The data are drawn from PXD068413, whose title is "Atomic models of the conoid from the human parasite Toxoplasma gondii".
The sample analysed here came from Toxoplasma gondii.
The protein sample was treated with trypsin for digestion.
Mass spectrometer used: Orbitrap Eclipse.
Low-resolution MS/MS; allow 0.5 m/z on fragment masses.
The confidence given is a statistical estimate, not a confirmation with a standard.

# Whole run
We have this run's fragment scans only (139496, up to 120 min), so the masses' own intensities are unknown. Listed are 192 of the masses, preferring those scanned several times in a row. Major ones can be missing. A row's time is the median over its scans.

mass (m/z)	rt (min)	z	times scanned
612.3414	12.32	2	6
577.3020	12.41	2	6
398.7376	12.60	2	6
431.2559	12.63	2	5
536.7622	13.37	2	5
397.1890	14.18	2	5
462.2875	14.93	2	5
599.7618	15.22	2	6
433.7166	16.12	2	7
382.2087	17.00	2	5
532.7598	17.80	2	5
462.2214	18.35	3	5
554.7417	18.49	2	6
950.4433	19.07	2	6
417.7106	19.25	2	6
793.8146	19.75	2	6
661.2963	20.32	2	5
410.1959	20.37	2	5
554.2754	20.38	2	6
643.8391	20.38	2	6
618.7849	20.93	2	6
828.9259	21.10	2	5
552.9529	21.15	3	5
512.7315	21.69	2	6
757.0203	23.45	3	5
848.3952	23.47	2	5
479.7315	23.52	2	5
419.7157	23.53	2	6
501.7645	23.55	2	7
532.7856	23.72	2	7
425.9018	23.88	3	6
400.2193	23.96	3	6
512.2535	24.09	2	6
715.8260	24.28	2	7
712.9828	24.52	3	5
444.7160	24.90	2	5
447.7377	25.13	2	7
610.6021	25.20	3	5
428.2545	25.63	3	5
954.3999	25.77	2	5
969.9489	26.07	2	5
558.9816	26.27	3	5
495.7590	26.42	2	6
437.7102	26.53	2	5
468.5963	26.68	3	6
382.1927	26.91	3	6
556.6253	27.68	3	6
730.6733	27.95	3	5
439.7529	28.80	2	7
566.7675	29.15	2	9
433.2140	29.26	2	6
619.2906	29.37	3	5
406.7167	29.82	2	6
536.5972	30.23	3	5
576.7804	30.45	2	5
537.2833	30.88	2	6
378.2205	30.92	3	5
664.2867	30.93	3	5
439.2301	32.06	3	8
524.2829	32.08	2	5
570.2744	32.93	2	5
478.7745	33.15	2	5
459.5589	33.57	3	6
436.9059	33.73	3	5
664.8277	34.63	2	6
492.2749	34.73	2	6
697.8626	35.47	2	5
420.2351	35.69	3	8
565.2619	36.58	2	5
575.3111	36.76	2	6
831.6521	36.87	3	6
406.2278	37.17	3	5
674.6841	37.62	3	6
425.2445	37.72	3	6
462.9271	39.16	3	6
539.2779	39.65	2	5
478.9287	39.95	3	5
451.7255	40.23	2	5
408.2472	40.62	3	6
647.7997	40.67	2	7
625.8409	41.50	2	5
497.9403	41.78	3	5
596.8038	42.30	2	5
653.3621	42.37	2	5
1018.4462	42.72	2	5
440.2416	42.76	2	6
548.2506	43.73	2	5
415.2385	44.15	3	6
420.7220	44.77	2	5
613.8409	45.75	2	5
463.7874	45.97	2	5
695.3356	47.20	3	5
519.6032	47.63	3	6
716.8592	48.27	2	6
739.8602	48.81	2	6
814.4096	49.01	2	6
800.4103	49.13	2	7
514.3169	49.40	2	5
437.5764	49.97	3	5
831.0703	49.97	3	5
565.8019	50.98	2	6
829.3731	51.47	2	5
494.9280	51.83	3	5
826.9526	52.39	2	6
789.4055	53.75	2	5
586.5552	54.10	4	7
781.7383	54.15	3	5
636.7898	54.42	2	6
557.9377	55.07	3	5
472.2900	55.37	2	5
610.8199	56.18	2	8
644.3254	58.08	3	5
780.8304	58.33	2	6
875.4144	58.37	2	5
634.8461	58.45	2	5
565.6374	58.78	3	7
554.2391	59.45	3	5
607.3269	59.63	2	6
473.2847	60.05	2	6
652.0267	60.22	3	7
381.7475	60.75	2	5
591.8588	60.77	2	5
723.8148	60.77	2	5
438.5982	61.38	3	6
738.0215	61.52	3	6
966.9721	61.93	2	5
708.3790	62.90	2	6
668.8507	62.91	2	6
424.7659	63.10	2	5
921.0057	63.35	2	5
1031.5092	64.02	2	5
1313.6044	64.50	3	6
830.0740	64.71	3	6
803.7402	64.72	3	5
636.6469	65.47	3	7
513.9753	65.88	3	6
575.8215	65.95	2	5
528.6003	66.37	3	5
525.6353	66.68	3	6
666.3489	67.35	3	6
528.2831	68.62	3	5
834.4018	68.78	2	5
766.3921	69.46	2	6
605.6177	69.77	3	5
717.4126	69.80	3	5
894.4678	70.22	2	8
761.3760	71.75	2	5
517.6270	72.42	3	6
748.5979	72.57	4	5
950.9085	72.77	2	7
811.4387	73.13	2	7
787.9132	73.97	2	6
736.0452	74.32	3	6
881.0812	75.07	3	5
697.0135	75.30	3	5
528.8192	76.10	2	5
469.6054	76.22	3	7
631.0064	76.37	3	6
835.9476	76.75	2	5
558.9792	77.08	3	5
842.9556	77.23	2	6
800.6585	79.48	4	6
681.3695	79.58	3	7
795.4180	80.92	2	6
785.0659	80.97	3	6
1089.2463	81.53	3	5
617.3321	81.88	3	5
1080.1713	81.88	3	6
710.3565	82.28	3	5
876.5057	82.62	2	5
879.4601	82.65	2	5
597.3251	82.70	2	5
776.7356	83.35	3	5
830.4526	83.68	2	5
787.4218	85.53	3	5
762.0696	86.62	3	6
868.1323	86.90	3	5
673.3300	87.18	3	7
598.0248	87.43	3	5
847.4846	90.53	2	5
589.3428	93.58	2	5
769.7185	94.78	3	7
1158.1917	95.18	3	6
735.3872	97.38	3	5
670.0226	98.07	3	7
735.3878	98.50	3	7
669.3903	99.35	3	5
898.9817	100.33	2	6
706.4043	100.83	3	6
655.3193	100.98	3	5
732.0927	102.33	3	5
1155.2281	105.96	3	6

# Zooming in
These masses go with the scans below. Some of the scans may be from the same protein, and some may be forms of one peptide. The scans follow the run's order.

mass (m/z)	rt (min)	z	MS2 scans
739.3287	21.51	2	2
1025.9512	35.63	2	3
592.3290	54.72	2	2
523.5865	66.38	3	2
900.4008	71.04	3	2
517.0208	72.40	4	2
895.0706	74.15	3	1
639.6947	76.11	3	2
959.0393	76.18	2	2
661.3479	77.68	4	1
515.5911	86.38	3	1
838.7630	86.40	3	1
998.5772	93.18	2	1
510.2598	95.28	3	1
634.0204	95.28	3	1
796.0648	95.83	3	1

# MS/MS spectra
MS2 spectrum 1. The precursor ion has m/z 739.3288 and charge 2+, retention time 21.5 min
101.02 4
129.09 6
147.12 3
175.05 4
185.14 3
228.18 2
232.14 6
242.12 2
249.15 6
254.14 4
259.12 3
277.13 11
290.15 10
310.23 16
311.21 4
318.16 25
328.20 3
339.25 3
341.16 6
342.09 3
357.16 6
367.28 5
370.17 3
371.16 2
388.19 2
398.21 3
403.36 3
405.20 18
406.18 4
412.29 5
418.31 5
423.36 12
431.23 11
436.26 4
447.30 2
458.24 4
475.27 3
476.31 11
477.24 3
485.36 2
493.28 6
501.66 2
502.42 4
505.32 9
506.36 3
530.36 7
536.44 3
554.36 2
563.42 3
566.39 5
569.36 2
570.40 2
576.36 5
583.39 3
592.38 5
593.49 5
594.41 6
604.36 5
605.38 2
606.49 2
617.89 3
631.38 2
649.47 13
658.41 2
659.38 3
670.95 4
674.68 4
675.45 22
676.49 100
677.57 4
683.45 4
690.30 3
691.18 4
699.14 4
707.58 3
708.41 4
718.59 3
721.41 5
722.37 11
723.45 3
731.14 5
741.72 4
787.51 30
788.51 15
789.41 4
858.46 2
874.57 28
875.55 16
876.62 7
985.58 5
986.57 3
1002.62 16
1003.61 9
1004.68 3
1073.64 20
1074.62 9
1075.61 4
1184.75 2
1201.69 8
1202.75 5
Matches: {"M[Oxidation]EQAQSPNASWGR": 0.99}
Annotated peaks:
418.31,y3
505.32,y4
787.51,y7
874.57,y8
1002.62,y9
1073.64,y10
1201.69,y11
277.13,b2
405.20,b3
476.31,b4
604.36,b5
985.58,y9-NH3
259.12,b2-H2O
388.19,b3-NH3
458.24,b4-H2O
249.15,a2
406.18,b3 13C
477.24,b4 13C
506.36,y4 13C
605.38,b5 13C
875.55,y8 13C
986.57,y9-NH3 13C
1003.61,y9 13C
1074.62,y10 13C
1202.75,y11 13C

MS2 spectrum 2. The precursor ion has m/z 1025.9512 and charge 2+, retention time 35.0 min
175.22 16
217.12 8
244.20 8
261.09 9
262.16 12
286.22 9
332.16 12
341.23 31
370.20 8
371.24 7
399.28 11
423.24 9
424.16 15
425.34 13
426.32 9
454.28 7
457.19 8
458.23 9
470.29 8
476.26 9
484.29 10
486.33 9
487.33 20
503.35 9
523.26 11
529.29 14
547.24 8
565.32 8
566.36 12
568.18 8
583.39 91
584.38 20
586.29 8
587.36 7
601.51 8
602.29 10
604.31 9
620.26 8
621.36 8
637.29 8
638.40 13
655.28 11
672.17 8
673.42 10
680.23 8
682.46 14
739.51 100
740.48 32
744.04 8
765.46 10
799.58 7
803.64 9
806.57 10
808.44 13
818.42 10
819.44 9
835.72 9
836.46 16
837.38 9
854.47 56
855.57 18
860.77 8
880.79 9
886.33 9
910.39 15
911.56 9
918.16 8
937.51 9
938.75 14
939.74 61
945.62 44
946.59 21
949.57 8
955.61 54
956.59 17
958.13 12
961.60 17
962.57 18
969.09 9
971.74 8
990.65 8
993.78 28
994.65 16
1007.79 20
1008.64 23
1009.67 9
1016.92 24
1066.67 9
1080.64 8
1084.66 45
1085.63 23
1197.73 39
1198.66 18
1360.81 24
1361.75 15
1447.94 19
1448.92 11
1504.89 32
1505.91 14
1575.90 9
Matches: {"SEDGSAGSYLETDGVPSHSR": 0.99}
Annotated peaks:
175.22,y1
262.16,y2
399.28,y3
486.33,y4
583.39,y5
682.46,y6
739.51,y7
955.61,y9
1084.66,y10
1197.73,y11
1360.81,y12
1447.94,y13
1504.89,y14
1575.90,y15
860.77,y17(2+)
918.16,y18(2+)
217.12,b2
332.16,b3
476.26,b5
547.24,b6
604.31,b7
244.20,y2-H2O
565.32,y5-H2O
566.36,y5-NH3
1066.67,y10-H2O
672.17,y12-H2O(2+)
744.04,y14-H2O(2+)
458.23,b5-H2O
529.29,b6-H2O
586.29,b7-H2O
673.42,b8-H2O
836.46,b9-H2O
949.57,b10-H2O
854.47,b9 or y8
584.38,y5 13C
740.48,y7 13C
837.38,b9-H2O 13C
956.59,y9 13C
1085.63,y10 13C
1198.66,y11 13C
1361.75,y12 13C
1448.92,y13 13C
1505.91,y14 13C

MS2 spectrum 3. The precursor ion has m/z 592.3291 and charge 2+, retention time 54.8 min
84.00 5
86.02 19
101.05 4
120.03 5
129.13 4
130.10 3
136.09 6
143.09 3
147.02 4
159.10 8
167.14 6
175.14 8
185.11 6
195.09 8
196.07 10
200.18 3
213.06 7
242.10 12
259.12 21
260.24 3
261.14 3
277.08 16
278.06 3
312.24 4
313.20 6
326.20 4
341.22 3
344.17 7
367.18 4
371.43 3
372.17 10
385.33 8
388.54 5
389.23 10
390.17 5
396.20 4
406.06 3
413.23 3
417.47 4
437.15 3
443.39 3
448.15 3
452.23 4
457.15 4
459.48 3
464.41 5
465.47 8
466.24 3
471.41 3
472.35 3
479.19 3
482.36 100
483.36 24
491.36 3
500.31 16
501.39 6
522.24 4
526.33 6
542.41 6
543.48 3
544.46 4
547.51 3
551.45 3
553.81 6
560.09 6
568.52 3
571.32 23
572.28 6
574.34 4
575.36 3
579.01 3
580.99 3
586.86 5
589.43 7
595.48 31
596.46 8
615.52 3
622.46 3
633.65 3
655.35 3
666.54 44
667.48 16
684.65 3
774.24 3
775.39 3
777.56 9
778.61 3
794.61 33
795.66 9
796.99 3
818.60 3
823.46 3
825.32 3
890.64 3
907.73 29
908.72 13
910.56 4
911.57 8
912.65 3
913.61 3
Matches: {"EM[Oxidation]LQALPPLR": 0.99}
Annotated peaks:
175.14,y1
385.33,y3
482.36,y4
595.48,y5
666.54,y6
794.61,y7
907.73,y8
277.08,b2
589.43,b5
465.47,y4-NH3
777.56,y7-NH3
259.12,b2-H2O
372.17,b3-H2O
500.31,b4-H2O
571.32,b5-H2O
86.02,imm L/I
483.36,y4 13C
596.46,y5 13C
667.48,y6 13C
778.61,y7-NH3 13C
795.66,y7 13C
908.72,y8 13C

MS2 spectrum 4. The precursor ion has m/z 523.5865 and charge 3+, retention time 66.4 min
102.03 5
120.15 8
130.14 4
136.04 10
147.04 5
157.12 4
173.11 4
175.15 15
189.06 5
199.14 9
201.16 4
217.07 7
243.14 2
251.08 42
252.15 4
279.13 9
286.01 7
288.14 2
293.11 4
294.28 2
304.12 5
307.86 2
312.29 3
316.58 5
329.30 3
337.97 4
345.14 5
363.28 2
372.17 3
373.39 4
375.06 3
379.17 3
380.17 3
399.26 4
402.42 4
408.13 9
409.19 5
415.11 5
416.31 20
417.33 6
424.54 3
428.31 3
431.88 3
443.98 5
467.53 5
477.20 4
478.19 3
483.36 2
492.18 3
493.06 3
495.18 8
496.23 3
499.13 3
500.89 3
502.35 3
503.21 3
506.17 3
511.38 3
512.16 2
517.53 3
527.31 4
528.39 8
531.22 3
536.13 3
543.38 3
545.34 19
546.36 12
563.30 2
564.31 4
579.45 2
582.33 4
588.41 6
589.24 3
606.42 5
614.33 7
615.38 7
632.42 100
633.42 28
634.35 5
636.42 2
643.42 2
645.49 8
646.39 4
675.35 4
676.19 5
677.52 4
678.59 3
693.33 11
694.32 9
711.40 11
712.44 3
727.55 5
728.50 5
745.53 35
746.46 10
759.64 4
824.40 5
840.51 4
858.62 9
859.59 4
Matches: {"DYESSELLSEQLR": 0.99}
Annotated peaks:
175.15,y1
288.14,y2
416.31,y3
545.34,y4
632.42,y5
745.53,y6
858.62,y7
279.13,b2
408.13,b3
495.18,b4
582.33,b5
711.40,b6
824.40,b7
693.33,b6-H2O
251.08,a2
136.04,imm Y
417.33,y3 13C
496.23,b4 13C
633.42,y5 13C
712.44,b6 13C
746.46,y6 13C
859.59,y7 13C

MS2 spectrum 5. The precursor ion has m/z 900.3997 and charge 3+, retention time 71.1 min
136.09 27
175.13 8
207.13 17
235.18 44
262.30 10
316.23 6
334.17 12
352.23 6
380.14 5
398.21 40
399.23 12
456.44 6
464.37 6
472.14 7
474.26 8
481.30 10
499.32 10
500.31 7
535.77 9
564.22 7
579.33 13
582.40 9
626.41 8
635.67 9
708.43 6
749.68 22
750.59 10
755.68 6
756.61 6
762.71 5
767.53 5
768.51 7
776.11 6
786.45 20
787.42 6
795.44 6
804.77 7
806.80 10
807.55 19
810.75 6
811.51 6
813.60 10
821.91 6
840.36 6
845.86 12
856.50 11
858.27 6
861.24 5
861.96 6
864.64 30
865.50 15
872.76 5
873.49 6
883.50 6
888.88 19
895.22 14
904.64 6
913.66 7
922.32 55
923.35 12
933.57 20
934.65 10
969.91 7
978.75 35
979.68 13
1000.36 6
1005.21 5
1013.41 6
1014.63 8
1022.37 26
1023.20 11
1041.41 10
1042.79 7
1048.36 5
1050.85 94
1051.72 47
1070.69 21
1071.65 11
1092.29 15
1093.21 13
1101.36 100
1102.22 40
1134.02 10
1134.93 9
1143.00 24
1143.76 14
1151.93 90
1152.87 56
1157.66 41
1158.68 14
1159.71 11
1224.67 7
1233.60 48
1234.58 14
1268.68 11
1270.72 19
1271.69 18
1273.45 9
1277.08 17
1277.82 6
Matches: {"M[Oxidation]SYTTGSIDDDNILSHFC[Carbamidomethyl]HNISR": 0.99}
Annotated peaks:
175.13,y1
262.30,y2
626.41,y5
786.45,y6
933.57,y7
1070.69,y8
1157.66,y9
579.33,y9(2+)
1270.72,y10
749.68,y12(2+)
864.64,y14(2+)
922.32,y15(2+)
978.75,y16(2+)
1022.37,y17(2+)
1050.85,y18(2+)
1101.36,y19(2+)
1151.93,y20(2+)
1277.08,y22(2+)
235.18,b2
398.21,b3
499.32,b4
813.60,b21(3+)
1092.29,y19-H2O(2+)
380.14,b3-H2O
481.30,b4-H2O
582.40,b5-H2O
207.13,a2
136.09,imm Y
399.23,b3 13C
787.42,y6 13C
934.65,y7 13C
1071.65,y8 13C
1158.68,y9 13C
1271.69,y10 13C

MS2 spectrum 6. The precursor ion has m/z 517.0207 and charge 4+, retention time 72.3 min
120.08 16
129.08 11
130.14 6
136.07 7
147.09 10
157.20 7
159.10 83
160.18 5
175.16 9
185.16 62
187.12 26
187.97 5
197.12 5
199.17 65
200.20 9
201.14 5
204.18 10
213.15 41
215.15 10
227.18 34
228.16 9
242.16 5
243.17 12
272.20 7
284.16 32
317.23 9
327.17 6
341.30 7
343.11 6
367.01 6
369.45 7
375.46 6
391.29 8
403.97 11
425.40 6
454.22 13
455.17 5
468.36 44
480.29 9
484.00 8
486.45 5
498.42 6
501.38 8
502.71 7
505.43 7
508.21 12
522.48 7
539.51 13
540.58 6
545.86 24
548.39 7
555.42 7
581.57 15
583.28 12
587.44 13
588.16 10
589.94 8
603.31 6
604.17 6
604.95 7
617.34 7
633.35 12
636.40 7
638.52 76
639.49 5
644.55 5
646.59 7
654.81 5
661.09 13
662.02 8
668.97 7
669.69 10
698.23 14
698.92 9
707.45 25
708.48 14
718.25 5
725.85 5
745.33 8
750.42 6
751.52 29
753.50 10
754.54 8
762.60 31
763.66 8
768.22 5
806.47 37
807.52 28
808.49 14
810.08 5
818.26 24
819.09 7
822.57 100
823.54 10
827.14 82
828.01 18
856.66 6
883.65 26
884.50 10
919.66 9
Matches: {"SVLLEEETYRIDHYLGK": 0.99}
Annotated peaks:
147.09,y1
204.18,y2
317.23,y3
480.29,y4
617.34,y5
501.38,y8(2+)
633.35,y10(2+)
698.23,y11(2+)
762.60,y12(2+)
827.14,y13(2+)
883.65,y14(2+)
187.12,b2
129.08,y1-H2O
159.10,a2
272.20,a3
136.07,imm Y

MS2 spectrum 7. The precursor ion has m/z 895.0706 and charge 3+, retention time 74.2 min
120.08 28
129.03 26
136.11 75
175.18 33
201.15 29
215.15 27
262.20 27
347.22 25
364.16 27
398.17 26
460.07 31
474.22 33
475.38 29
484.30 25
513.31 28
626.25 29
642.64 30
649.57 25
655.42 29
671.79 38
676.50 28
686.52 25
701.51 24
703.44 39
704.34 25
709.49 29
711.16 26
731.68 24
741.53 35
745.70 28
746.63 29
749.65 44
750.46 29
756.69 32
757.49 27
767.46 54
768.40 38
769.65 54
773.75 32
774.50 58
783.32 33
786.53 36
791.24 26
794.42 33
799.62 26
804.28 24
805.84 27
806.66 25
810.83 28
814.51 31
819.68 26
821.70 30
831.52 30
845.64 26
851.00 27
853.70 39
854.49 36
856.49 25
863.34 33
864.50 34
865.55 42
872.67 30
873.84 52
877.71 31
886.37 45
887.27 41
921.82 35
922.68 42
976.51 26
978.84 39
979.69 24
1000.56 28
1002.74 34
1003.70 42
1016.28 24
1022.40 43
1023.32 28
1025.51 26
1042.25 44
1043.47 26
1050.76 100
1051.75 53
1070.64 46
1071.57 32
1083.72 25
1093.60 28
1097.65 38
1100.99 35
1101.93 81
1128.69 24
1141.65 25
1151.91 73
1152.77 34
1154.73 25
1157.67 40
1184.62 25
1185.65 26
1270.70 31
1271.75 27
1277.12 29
Relative to scan 5, the neutral mass is about 15.99 Da lighter. Recurring here: that scan's y10, y12(2+), y14(2+), y16(2+), y17(2+), y18(2+), y19(2+) and y20(2+).
Matches: {"MSYTTGSIDDDNILSHFC[Carbamidomethyl]HNISR": 0.99}
Annotated peaks:
175.18,y1
262.20,y2
626.25,y5
786.53,y6
1070.64,y8
1157.67,y9
1270.70,y10
749.65,y12(2+)
864.50,y14(2+)
921.82,y15(2+)
978.84,y16(2+)
1022.40,y17(2+)
1050.76,y18(2+)
1100.99,y19(2+)
1151.91,y20(2+)
201.15,b2-H2O
364.16,b3-H2O
120.08,imm F
136.11,imm Y
1071.57,y8 13C
1271.75,y10 13C

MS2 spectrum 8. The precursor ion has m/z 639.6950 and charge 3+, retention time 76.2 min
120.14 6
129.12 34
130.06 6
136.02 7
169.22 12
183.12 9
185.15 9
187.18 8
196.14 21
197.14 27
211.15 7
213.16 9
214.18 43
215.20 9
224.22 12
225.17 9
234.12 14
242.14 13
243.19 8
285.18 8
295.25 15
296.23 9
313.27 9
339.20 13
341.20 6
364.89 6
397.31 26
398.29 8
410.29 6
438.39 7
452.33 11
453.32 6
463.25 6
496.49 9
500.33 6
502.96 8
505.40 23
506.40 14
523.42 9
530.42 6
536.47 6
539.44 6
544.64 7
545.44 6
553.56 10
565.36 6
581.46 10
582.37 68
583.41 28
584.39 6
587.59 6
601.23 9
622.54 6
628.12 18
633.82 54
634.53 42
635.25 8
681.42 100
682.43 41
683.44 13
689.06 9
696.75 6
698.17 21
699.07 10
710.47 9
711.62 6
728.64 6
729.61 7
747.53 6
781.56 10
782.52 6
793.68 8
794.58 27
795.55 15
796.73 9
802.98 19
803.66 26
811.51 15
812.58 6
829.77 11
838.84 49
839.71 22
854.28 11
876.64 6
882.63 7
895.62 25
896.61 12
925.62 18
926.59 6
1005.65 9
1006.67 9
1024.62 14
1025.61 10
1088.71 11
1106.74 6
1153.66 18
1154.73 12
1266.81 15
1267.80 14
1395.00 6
Matches: {"QIAPIKLEETIVGQYSK": 0.99}
Annotated peaks:
234.12,y2
397.31,y3
582.37,y5
681.42,y6
341.20,y6(2+)
794.58,y7
895.62,y8
1024.62,y9
1153.66,y10
1266.81,y11
698.17,y12(2+)
802.98,y14(2+)
838.84,y15(2+)
242.14,b2
313.27,b3
410.29,b4
523.42,b5
129.12,y1-H2O
565.36,y5-NH3
224.22,b2-H2O
295.25,b3-H2O
505.40,b5-H2O
747.53,b7-NH3
876.64,b8-NH3
438.39,b8-H2O(2+)
502.96,b9-H2O(2+)
1106.74,b10-NH3
214.18,a2
553.56,b10-H2O(2+) or y15-H2O(3+)
136.02,imm Y
398.29,y3 13C
583.41,y5 13C
682.43,y6 13C
795.55,y7 13C
896.61,y8 13C
1025.61,y9 13C
1154.73,y10 13C
1267.80,y11 13C

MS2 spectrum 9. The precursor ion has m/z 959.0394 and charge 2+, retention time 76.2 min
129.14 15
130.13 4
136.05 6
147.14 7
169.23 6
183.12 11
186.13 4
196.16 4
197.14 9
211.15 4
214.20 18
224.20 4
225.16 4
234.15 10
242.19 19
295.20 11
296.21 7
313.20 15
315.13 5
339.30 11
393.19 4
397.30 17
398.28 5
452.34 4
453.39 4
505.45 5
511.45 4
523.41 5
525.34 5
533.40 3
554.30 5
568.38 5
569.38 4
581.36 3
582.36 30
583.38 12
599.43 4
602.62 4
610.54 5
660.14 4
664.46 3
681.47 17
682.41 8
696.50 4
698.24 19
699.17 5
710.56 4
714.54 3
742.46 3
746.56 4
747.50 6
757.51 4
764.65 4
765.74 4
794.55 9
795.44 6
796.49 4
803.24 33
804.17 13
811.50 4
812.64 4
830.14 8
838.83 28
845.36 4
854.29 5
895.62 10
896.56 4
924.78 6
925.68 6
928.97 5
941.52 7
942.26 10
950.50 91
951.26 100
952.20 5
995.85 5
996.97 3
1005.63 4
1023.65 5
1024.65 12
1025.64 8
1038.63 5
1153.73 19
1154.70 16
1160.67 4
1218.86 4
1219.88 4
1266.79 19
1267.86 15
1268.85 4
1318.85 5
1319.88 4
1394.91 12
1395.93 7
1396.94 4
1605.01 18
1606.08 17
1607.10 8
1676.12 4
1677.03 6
Same neutral mass as scan 8, in a different charge state and at about the same time. Shared peaks include that scan's y7, y8, y9, y10, y11, y12(2+), y14(2+) and y15(2+).
Matches: {"QIAPIKLEETIVGQYSK": 0.99}
Annotated peaks:
147.14,y1
234.15,y2
397.30,y3
525.34,y4
582.36,y5
681.47,y6
794.55,y7
895.62,y8
1024.65,y9
1153.73,y10
1266.79,y11
1394.91,y12
698.24,y12(2+)
1605.01,y14
803.24,y14(2+)
1676.12,y15
838.83,y15(2+)
242.19,b2
313.20,b3
523.41,b5
764.65,b7
129.14,y1-H2O
664.46,y6-NH3
224.20,b2-H2O
295.20,b3-H2O
505.45,b5-H2O
746.56,b7-H2O
747.50,b7-NH3
1005.63,b9-NH3
1218.86,b11-H2O
1219.88,b11-NH3
1318.85,b12-NH3
214.20,a2
950.50,p-H2O(2+)
398.28,y3 13C
583.38,y5 13C
682.41,y6 13C
795.44,y7 13C
896.56,y8 13C
1025.64,y9 13C
1154.70,y10 13C
1267.86,y11 13C
1319.88,b12-NH3 13C
1395.93,y12 13C
1606.08,y14 13C

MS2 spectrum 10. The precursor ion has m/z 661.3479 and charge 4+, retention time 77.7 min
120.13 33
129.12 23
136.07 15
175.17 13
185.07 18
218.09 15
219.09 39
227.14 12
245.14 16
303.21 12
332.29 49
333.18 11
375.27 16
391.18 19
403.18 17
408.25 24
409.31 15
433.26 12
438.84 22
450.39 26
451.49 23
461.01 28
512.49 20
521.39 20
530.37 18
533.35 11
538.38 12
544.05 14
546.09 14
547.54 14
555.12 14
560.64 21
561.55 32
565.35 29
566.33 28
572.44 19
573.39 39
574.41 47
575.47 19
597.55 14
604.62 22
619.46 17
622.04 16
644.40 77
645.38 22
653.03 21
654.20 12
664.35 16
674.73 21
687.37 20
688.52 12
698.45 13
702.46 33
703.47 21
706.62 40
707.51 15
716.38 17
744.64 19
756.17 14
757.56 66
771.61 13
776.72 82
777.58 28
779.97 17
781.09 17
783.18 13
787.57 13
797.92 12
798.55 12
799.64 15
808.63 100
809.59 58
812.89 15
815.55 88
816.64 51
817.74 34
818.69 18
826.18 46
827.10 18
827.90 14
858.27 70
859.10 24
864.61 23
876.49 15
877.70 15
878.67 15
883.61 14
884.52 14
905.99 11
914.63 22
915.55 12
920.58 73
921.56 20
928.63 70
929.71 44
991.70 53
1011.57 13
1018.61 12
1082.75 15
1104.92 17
Matches: {"KLPESFLIVGM[Oxidation]SNQAM[Oxidation]SLVDFRK": 0.99}
Annotated peaks:
303.21,y2
450.39,y3
565.35,y4
664.35,y5
864.61,y7
1011.57,y8
1082.75,y9
706.62,y12(2+)
779.97,y13(2+)
808.63,y14(2+)
858.27,y15(2+)
914.63,y16(2+)
702.46,b6
815.55,b7
408.25,b7(2+)
928.63,b8
781.09,b14(2+)
129.12,y1-H2O
538.38,b5-NH3
798.55,b7-NH3
787.57,a7
120.13,imm F
929.71,b8 13C

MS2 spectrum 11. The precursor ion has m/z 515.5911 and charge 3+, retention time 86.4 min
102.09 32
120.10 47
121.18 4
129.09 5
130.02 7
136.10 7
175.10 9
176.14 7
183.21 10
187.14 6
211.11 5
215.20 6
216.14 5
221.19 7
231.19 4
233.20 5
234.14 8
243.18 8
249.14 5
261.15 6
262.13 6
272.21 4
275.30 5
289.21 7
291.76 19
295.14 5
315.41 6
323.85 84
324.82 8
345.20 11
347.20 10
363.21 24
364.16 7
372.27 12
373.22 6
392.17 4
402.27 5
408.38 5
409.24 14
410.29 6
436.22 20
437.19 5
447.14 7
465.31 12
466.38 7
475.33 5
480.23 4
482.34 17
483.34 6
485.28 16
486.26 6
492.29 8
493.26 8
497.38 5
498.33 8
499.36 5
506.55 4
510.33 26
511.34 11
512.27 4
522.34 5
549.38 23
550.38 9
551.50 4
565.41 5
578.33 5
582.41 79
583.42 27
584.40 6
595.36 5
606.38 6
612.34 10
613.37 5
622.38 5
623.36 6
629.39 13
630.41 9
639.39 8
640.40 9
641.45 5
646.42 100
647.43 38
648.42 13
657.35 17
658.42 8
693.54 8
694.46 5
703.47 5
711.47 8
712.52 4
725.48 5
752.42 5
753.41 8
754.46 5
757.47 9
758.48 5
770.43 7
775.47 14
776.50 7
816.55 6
Matches: {"FTNFFLEPLM[Oxidation]NR": 0.99}
Annotated peaks:
175.10,y1
289.21,y2
436.22,y3
549.38,y4
646.42,y5
323.85,y5(2+)
775.47,y6
249.14,b2
363.21,b3
510.33,b4
657.35,b5
770.43,b6
757.47,y6-H2O
231.19,b2-H2O
345.20,b3-H2O
492.29,b4-H2O
493.26,b4-NH3
639.39,b5-H2O
221.19,a2
482.34,a4
120.10,imm F
364.16,b3 13C
437.19,y3 13C
511.34,b4 13C
550.38,y4 13C
647.43,y5 13C
658.42,b5 13C
758.48,y6-H2O 13C
776.50,y6 13C

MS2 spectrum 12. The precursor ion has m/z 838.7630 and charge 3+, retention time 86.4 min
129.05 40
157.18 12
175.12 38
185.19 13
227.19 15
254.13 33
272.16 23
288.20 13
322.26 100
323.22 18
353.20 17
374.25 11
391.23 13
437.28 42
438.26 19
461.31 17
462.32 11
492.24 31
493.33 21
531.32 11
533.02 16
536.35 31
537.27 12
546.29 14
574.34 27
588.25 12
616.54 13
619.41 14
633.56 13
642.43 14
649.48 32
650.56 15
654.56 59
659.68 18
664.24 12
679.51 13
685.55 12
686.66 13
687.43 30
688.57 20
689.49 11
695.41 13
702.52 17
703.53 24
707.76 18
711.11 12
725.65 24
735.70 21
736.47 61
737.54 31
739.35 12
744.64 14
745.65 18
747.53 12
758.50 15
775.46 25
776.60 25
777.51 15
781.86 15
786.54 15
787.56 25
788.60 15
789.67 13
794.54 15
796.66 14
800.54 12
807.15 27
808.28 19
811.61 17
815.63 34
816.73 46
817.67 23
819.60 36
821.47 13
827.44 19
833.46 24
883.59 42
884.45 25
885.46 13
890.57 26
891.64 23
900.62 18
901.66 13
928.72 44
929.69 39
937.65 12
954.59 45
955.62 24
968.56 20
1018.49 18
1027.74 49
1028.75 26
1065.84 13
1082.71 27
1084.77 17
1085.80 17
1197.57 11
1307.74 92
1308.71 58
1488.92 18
Compared with scan 10, this peptide measures about 128.10 Da lighter. Shared peaks include that scan's b6, b7 and b8. Shifted by that mass: that scan's y2 to 175.12 (y1 here), y3 to 322.26 (y2 here), y4 to 437.28 (y3 here), y5 to 536.35 (y4 here), y7 to 736.47 (y6 here).
Matches: {"KLPESFLIVGM[Oxidation]SNQAM[Oxidation]SLVDFR": 0.99}
Annotated peaks:
175.12,y1
322.26,y2
437.28,y3
536.35,y4
649.48,y5
736.47,y6
883.59,y7
954.59,y8
1082.71,y9
642.43,y11(2+)
744.64,y13(2+)
702.52,b6
815.63,b7
928.72,b8
1027.74,b9
1084.77,b10
616.54,b11(2+)
816.73,b15(2+)
157.18,y1-H2O
787.56,a7
900.62,a8
537.27,y4 13C
650.56,y5 13C
737.54,y6 13C
884.45,y7 13C
955.62,y8 13C
1028.75,b9 13C

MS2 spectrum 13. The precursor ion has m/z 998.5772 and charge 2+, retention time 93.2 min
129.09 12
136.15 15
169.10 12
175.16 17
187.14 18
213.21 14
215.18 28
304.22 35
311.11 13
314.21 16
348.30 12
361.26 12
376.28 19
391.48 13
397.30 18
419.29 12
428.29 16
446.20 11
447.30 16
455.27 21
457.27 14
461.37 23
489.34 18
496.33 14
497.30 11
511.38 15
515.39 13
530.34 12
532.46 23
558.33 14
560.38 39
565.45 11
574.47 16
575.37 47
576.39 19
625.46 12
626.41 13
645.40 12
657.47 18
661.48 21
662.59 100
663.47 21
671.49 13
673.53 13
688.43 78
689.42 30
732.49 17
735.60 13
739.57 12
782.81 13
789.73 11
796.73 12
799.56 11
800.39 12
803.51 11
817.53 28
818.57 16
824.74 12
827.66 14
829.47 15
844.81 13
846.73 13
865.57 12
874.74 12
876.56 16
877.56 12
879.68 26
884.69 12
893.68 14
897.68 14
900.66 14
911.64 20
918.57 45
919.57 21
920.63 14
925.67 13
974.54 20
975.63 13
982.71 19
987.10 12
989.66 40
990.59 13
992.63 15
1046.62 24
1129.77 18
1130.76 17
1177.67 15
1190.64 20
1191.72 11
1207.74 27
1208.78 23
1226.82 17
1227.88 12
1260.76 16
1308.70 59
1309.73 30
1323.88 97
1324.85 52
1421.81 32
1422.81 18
Matches: {"VLYLALPPHIFAPAAAGFK": 0.99}
Annotated peaks:
661.48,y7
732.49,y8
879.68,y9
992.63,y10
1129.77,y11
565.45,y11(2+)
1226.82,y12
1323.88,y13
662.59,y13(2+)
213.21,b2
376.28,b3
489.34,b4
560.38,b5
673.53,b6
348.30,a3
461.37,a4
532.46,a5
989.66,p-H2O(2+)
136.15,imm Y
1227.88,y12 13C
1324.85,y13 13C

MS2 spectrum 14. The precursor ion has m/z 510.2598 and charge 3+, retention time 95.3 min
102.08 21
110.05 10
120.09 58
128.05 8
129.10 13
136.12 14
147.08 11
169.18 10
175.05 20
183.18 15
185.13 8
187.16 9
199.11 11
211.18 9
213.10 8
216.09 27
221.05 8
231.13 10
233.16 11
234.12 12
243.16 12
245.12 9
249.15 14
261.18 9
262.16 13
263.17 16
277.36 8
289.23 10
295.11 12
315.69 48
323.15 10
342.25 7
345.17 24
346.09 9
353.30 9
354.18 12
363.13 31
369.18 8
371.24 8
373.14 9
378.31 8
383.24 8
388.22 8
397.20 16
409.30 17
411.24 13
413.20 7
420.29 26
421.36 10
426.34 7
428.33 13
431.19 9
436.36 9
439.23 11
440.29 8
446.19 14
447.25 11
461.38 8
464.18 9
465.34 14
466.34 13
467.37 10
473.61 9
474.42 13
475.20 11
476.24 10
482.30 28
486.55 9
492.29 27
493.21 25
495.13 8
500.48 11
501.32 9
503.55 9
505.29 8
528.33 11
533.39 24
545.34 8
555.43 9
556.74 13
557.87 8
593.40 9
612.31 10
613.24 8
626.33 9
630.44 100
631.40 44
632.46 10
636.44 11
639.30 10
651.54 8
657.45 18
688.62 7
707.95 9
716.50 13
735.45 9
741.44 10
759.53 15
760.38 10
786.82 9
Against scan 11, this peptide measures about 15.99 Da lighter. The peaks in common include scan 11's b2, b3, b5 and y2. Moved by the same mass, divided by the ion's charge: scan 11's y3 to 420.29, y4 to 533.39, y5 to 630.44, y5(2+) to 315.69, y6 to 759.53.
Matches: {"FTNFFLEPLMNR": 0.99}
Annotated peaks:
289.23,y2
420.29,y3
533.39,y4
630.44,y5
315.69,y5(2+)
759.53,y6
249.15,b2
363.13,b3
657.45,b5
555.43,b9(2+)
371.24,y6-H2O(2+)
120.09,imm F
421.36,y3 13C
631.40,y5 13C

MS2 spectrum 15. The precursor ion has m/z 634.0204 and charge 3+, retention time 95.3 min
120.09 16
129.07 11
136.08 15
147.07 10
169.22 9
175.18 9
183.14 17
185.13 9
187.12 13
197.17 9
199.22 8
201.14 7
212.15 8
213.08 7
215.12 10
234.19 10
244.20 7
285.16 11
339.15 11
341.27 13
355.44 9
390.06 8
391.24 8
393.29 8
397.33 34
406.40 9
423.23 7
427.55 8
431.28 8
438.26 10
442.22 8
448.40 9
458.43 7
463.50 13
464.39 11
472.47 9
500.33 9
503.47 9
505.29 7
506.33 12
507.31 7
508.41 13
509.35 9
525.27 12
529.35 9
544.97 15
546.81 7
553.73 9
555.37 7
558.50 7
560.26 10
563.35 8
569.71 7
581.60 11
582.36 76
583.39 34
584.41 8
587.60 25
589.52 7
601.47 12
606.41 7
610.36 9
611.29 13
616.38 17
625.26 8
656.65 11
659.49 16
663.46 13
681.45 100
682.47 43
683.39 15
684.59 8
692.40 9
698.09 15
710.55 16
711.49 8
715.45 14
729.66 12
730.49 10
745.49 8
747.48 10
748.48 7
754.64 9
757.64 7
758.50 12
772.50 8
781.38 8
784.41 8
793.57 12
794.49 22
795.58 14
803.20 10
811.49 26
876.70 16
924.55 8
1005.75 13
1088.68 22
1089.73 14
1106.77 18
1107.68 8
Against scan 8, this peptide measures about 17.02 Da lighter. The peaks in common include scan 8's y2, y3, y5, y6, y6(2+), y7, y12(2+) and y14(2+). Shifted by that mass: that scan's b4 to 393.29, b5 to 506.33.
Matches: {"[Gln->pyro-Glu]-QIAPIKLEETIVGQYSK": 0.98}
Annotated peaks:
147.07,y1
234.19,y2
397.33,y3
199.22,y3(2+)
525.27,y4
582.36,y5
681.45,y6
341.27,y6(2+)
794.49,y7
448.40,y8(2+)
698.09,y12(2+)
754.64,y13(2+)
803.20,y14(2+)
393.29,b4
506.33,b5
747.48,b7
876.70,b8
1005.75,b9
1106.77,b10
610.36,b11(2+)
663.46,y6-H2O
745.49,y13-H2O(2+)
1088.68,b10-H2O
601.47,b11-H2O(2+)
197.17,a2 or b4(2+)
503.47,b9(2+) or y13(3+)
136.08,imm Y
583.39,y5 13C
682.47,y6 13C
795.58,y7 13C
1089.73,b10-H2O 13C
1107.68,b10 13C

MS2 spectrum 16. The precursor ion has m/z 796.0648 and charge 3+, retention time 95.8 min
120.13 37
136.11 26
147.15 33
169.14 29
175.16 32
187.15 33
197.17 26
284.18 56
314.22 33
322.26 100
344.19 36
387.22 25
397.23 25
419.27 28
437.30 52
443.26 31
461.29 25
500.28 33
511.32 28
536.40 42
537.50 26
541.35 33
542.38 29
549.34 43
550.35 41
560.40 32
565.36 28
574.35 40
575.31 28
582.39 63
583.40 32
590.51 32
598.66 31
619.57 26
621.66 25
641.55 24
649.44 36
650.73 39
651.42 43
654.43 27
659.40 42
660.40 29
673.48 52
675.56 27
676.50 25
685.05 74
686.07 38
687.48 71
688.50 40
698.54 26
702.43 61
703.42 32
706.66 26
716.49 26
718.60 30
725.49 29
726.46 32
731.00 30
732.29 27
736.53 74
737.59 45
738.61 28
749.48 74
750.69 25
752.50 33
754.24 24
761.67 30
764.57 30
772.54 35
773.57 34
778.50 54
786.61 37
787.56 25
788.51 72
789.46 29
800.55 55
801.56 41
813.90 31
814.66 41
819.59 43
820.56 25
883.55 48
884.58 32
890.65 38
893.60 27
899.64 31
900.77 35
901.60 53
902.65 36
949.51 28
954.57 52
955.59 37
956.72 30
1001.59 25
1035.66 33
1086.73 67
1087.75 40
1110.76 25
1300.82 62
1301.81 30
Compared with scan 12, this peptide measures about 128.09 Da lighter. The peaks in common include that scan's y1, y2, y3, y4, y5, y6, y7 and y8. Shifted by that mass, divided by the ion's charge: that scan's b6 to 574.35 (b5 here), b7 to 687.48 (b6 here), b8 to 800.55 (b7 here), b9 to 899.64 (b8 here), b15(2+) to 752.50 (b14(2+) here).
Matches: {"LPESFLIVGM[Oxidation]SNQAM[Oxidation]SLVDFR": 0.99}
Annotated peaks:
175.16,y1
322.26,y2
437.30,y3
536.40,y4
649.44,y5
736.53,y6
883.55,y7
954.57,y8
574.35,b5
687.48,b6
800.55,b7
899.64,b8
752.50,b14(2+)
419.27,y3-H2O
120.13,imm F
688.50,b6 13C
737.59,y6 13C
884.58,y7 13C
955.59,y8 13C

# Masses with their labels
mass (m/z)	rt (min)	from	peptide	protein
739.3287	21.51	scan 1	M[Oxidation]EQAQSPNASWGR	Glucose-6-phosphate 1-dehydrogenase (A0A125YWK7)
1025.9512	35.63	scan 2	SEDGSAGSYLETDGVPSHSR	Glucose-6-phosphate 1-dehydrogenase (A0A125YWK7)
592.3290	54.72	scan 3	EM[Oxidation]LQALPPLR	Glucose-6-phosphate 1-dehydrogenase (A0A125YWK7)
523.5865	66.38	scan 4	DYESSELLSEQLR	Glucose-6-phosphate 1-dehydrogenase (A0A125YWK7)
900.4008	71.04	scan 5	M[Oxidation]SYTTGSIDDDNILSHFC[Carbamidomethyl]HNISR	Glucose-6-phosphate 1-dehydrogenase (A0A125YWK7)
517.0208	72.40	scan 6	SVLLEEETYRIDHYLGK	Glucose-6-phosphate 1-dehydrogenase (A0A125YWK7)
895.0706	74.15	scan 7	MSYTTGSIDDDNILSHFC[Carbamidomethyl]HNISR	Glucose-6-phosphate 1-dehydrogenase (A0A125YWK7)
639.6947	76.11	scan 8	QIAPIKLEETIVGQYSK	Glucose-6-phosphate 1-dehydrogenase (A0A125YWK7)
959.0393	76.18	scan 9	QIAPIKLEETIVGQYSK	Glucose-6-phosphate 1-dehydrogenase (A0A125YWK7)
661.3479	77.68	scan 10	KLPESFLIVGM[Oxidation]SNQAM[Oxidation]SLVDFRK	Glucose-6-phosphate 1-dehydrogenase (A0A125YWK7)
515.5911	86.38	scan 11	FTNFFLEPLM[Oxidation]NR	Glucose-6-phosphate 1-dehydrogenase (A0A125YWK7)
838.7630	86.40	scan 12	KLPESFLIVGM[Oxidation]SNQAM[Oxidation]SLVDFR	Glucose-6-phosphate 1-dehydrogenase (A0A125YWK7)
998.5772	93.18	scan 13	VLYLALPPHIFAPAAAGFK	Glucose-6-phosphate 1-dehydrogenase (A0A125YWK7)
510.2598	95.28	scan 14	FTNFFLEPLMNR	Glucose-6-phosphate 1-dehydrogenase (A0A125YWK7)
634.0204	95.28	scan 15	[Gln->pyro-Glu]-QIAPIKLEETIVGQYSK	Glucose-6-phosphate 1-dehydrogenase (A0A125YWK7)
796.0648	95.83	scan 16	LPESFLIVGM[Oxidation]SNQAM[Oxidation]SLVDFR	Glucose-6-phosphate 1-dehydrogenase (A0A125YWK7)

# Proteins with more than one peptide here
- Scans 1, 2, 3, 4, 5, 6, 7, 8, 9, 10, 11, 12, 13, 14, 15 and 16: 12 peptides of Glucose-6-phosphate 1-dehydrogenase (TGME49_294200, A0A125YWK7). These scans cover residues 84-106, 136-190, 211-262 and 329-365 of its 560 residues.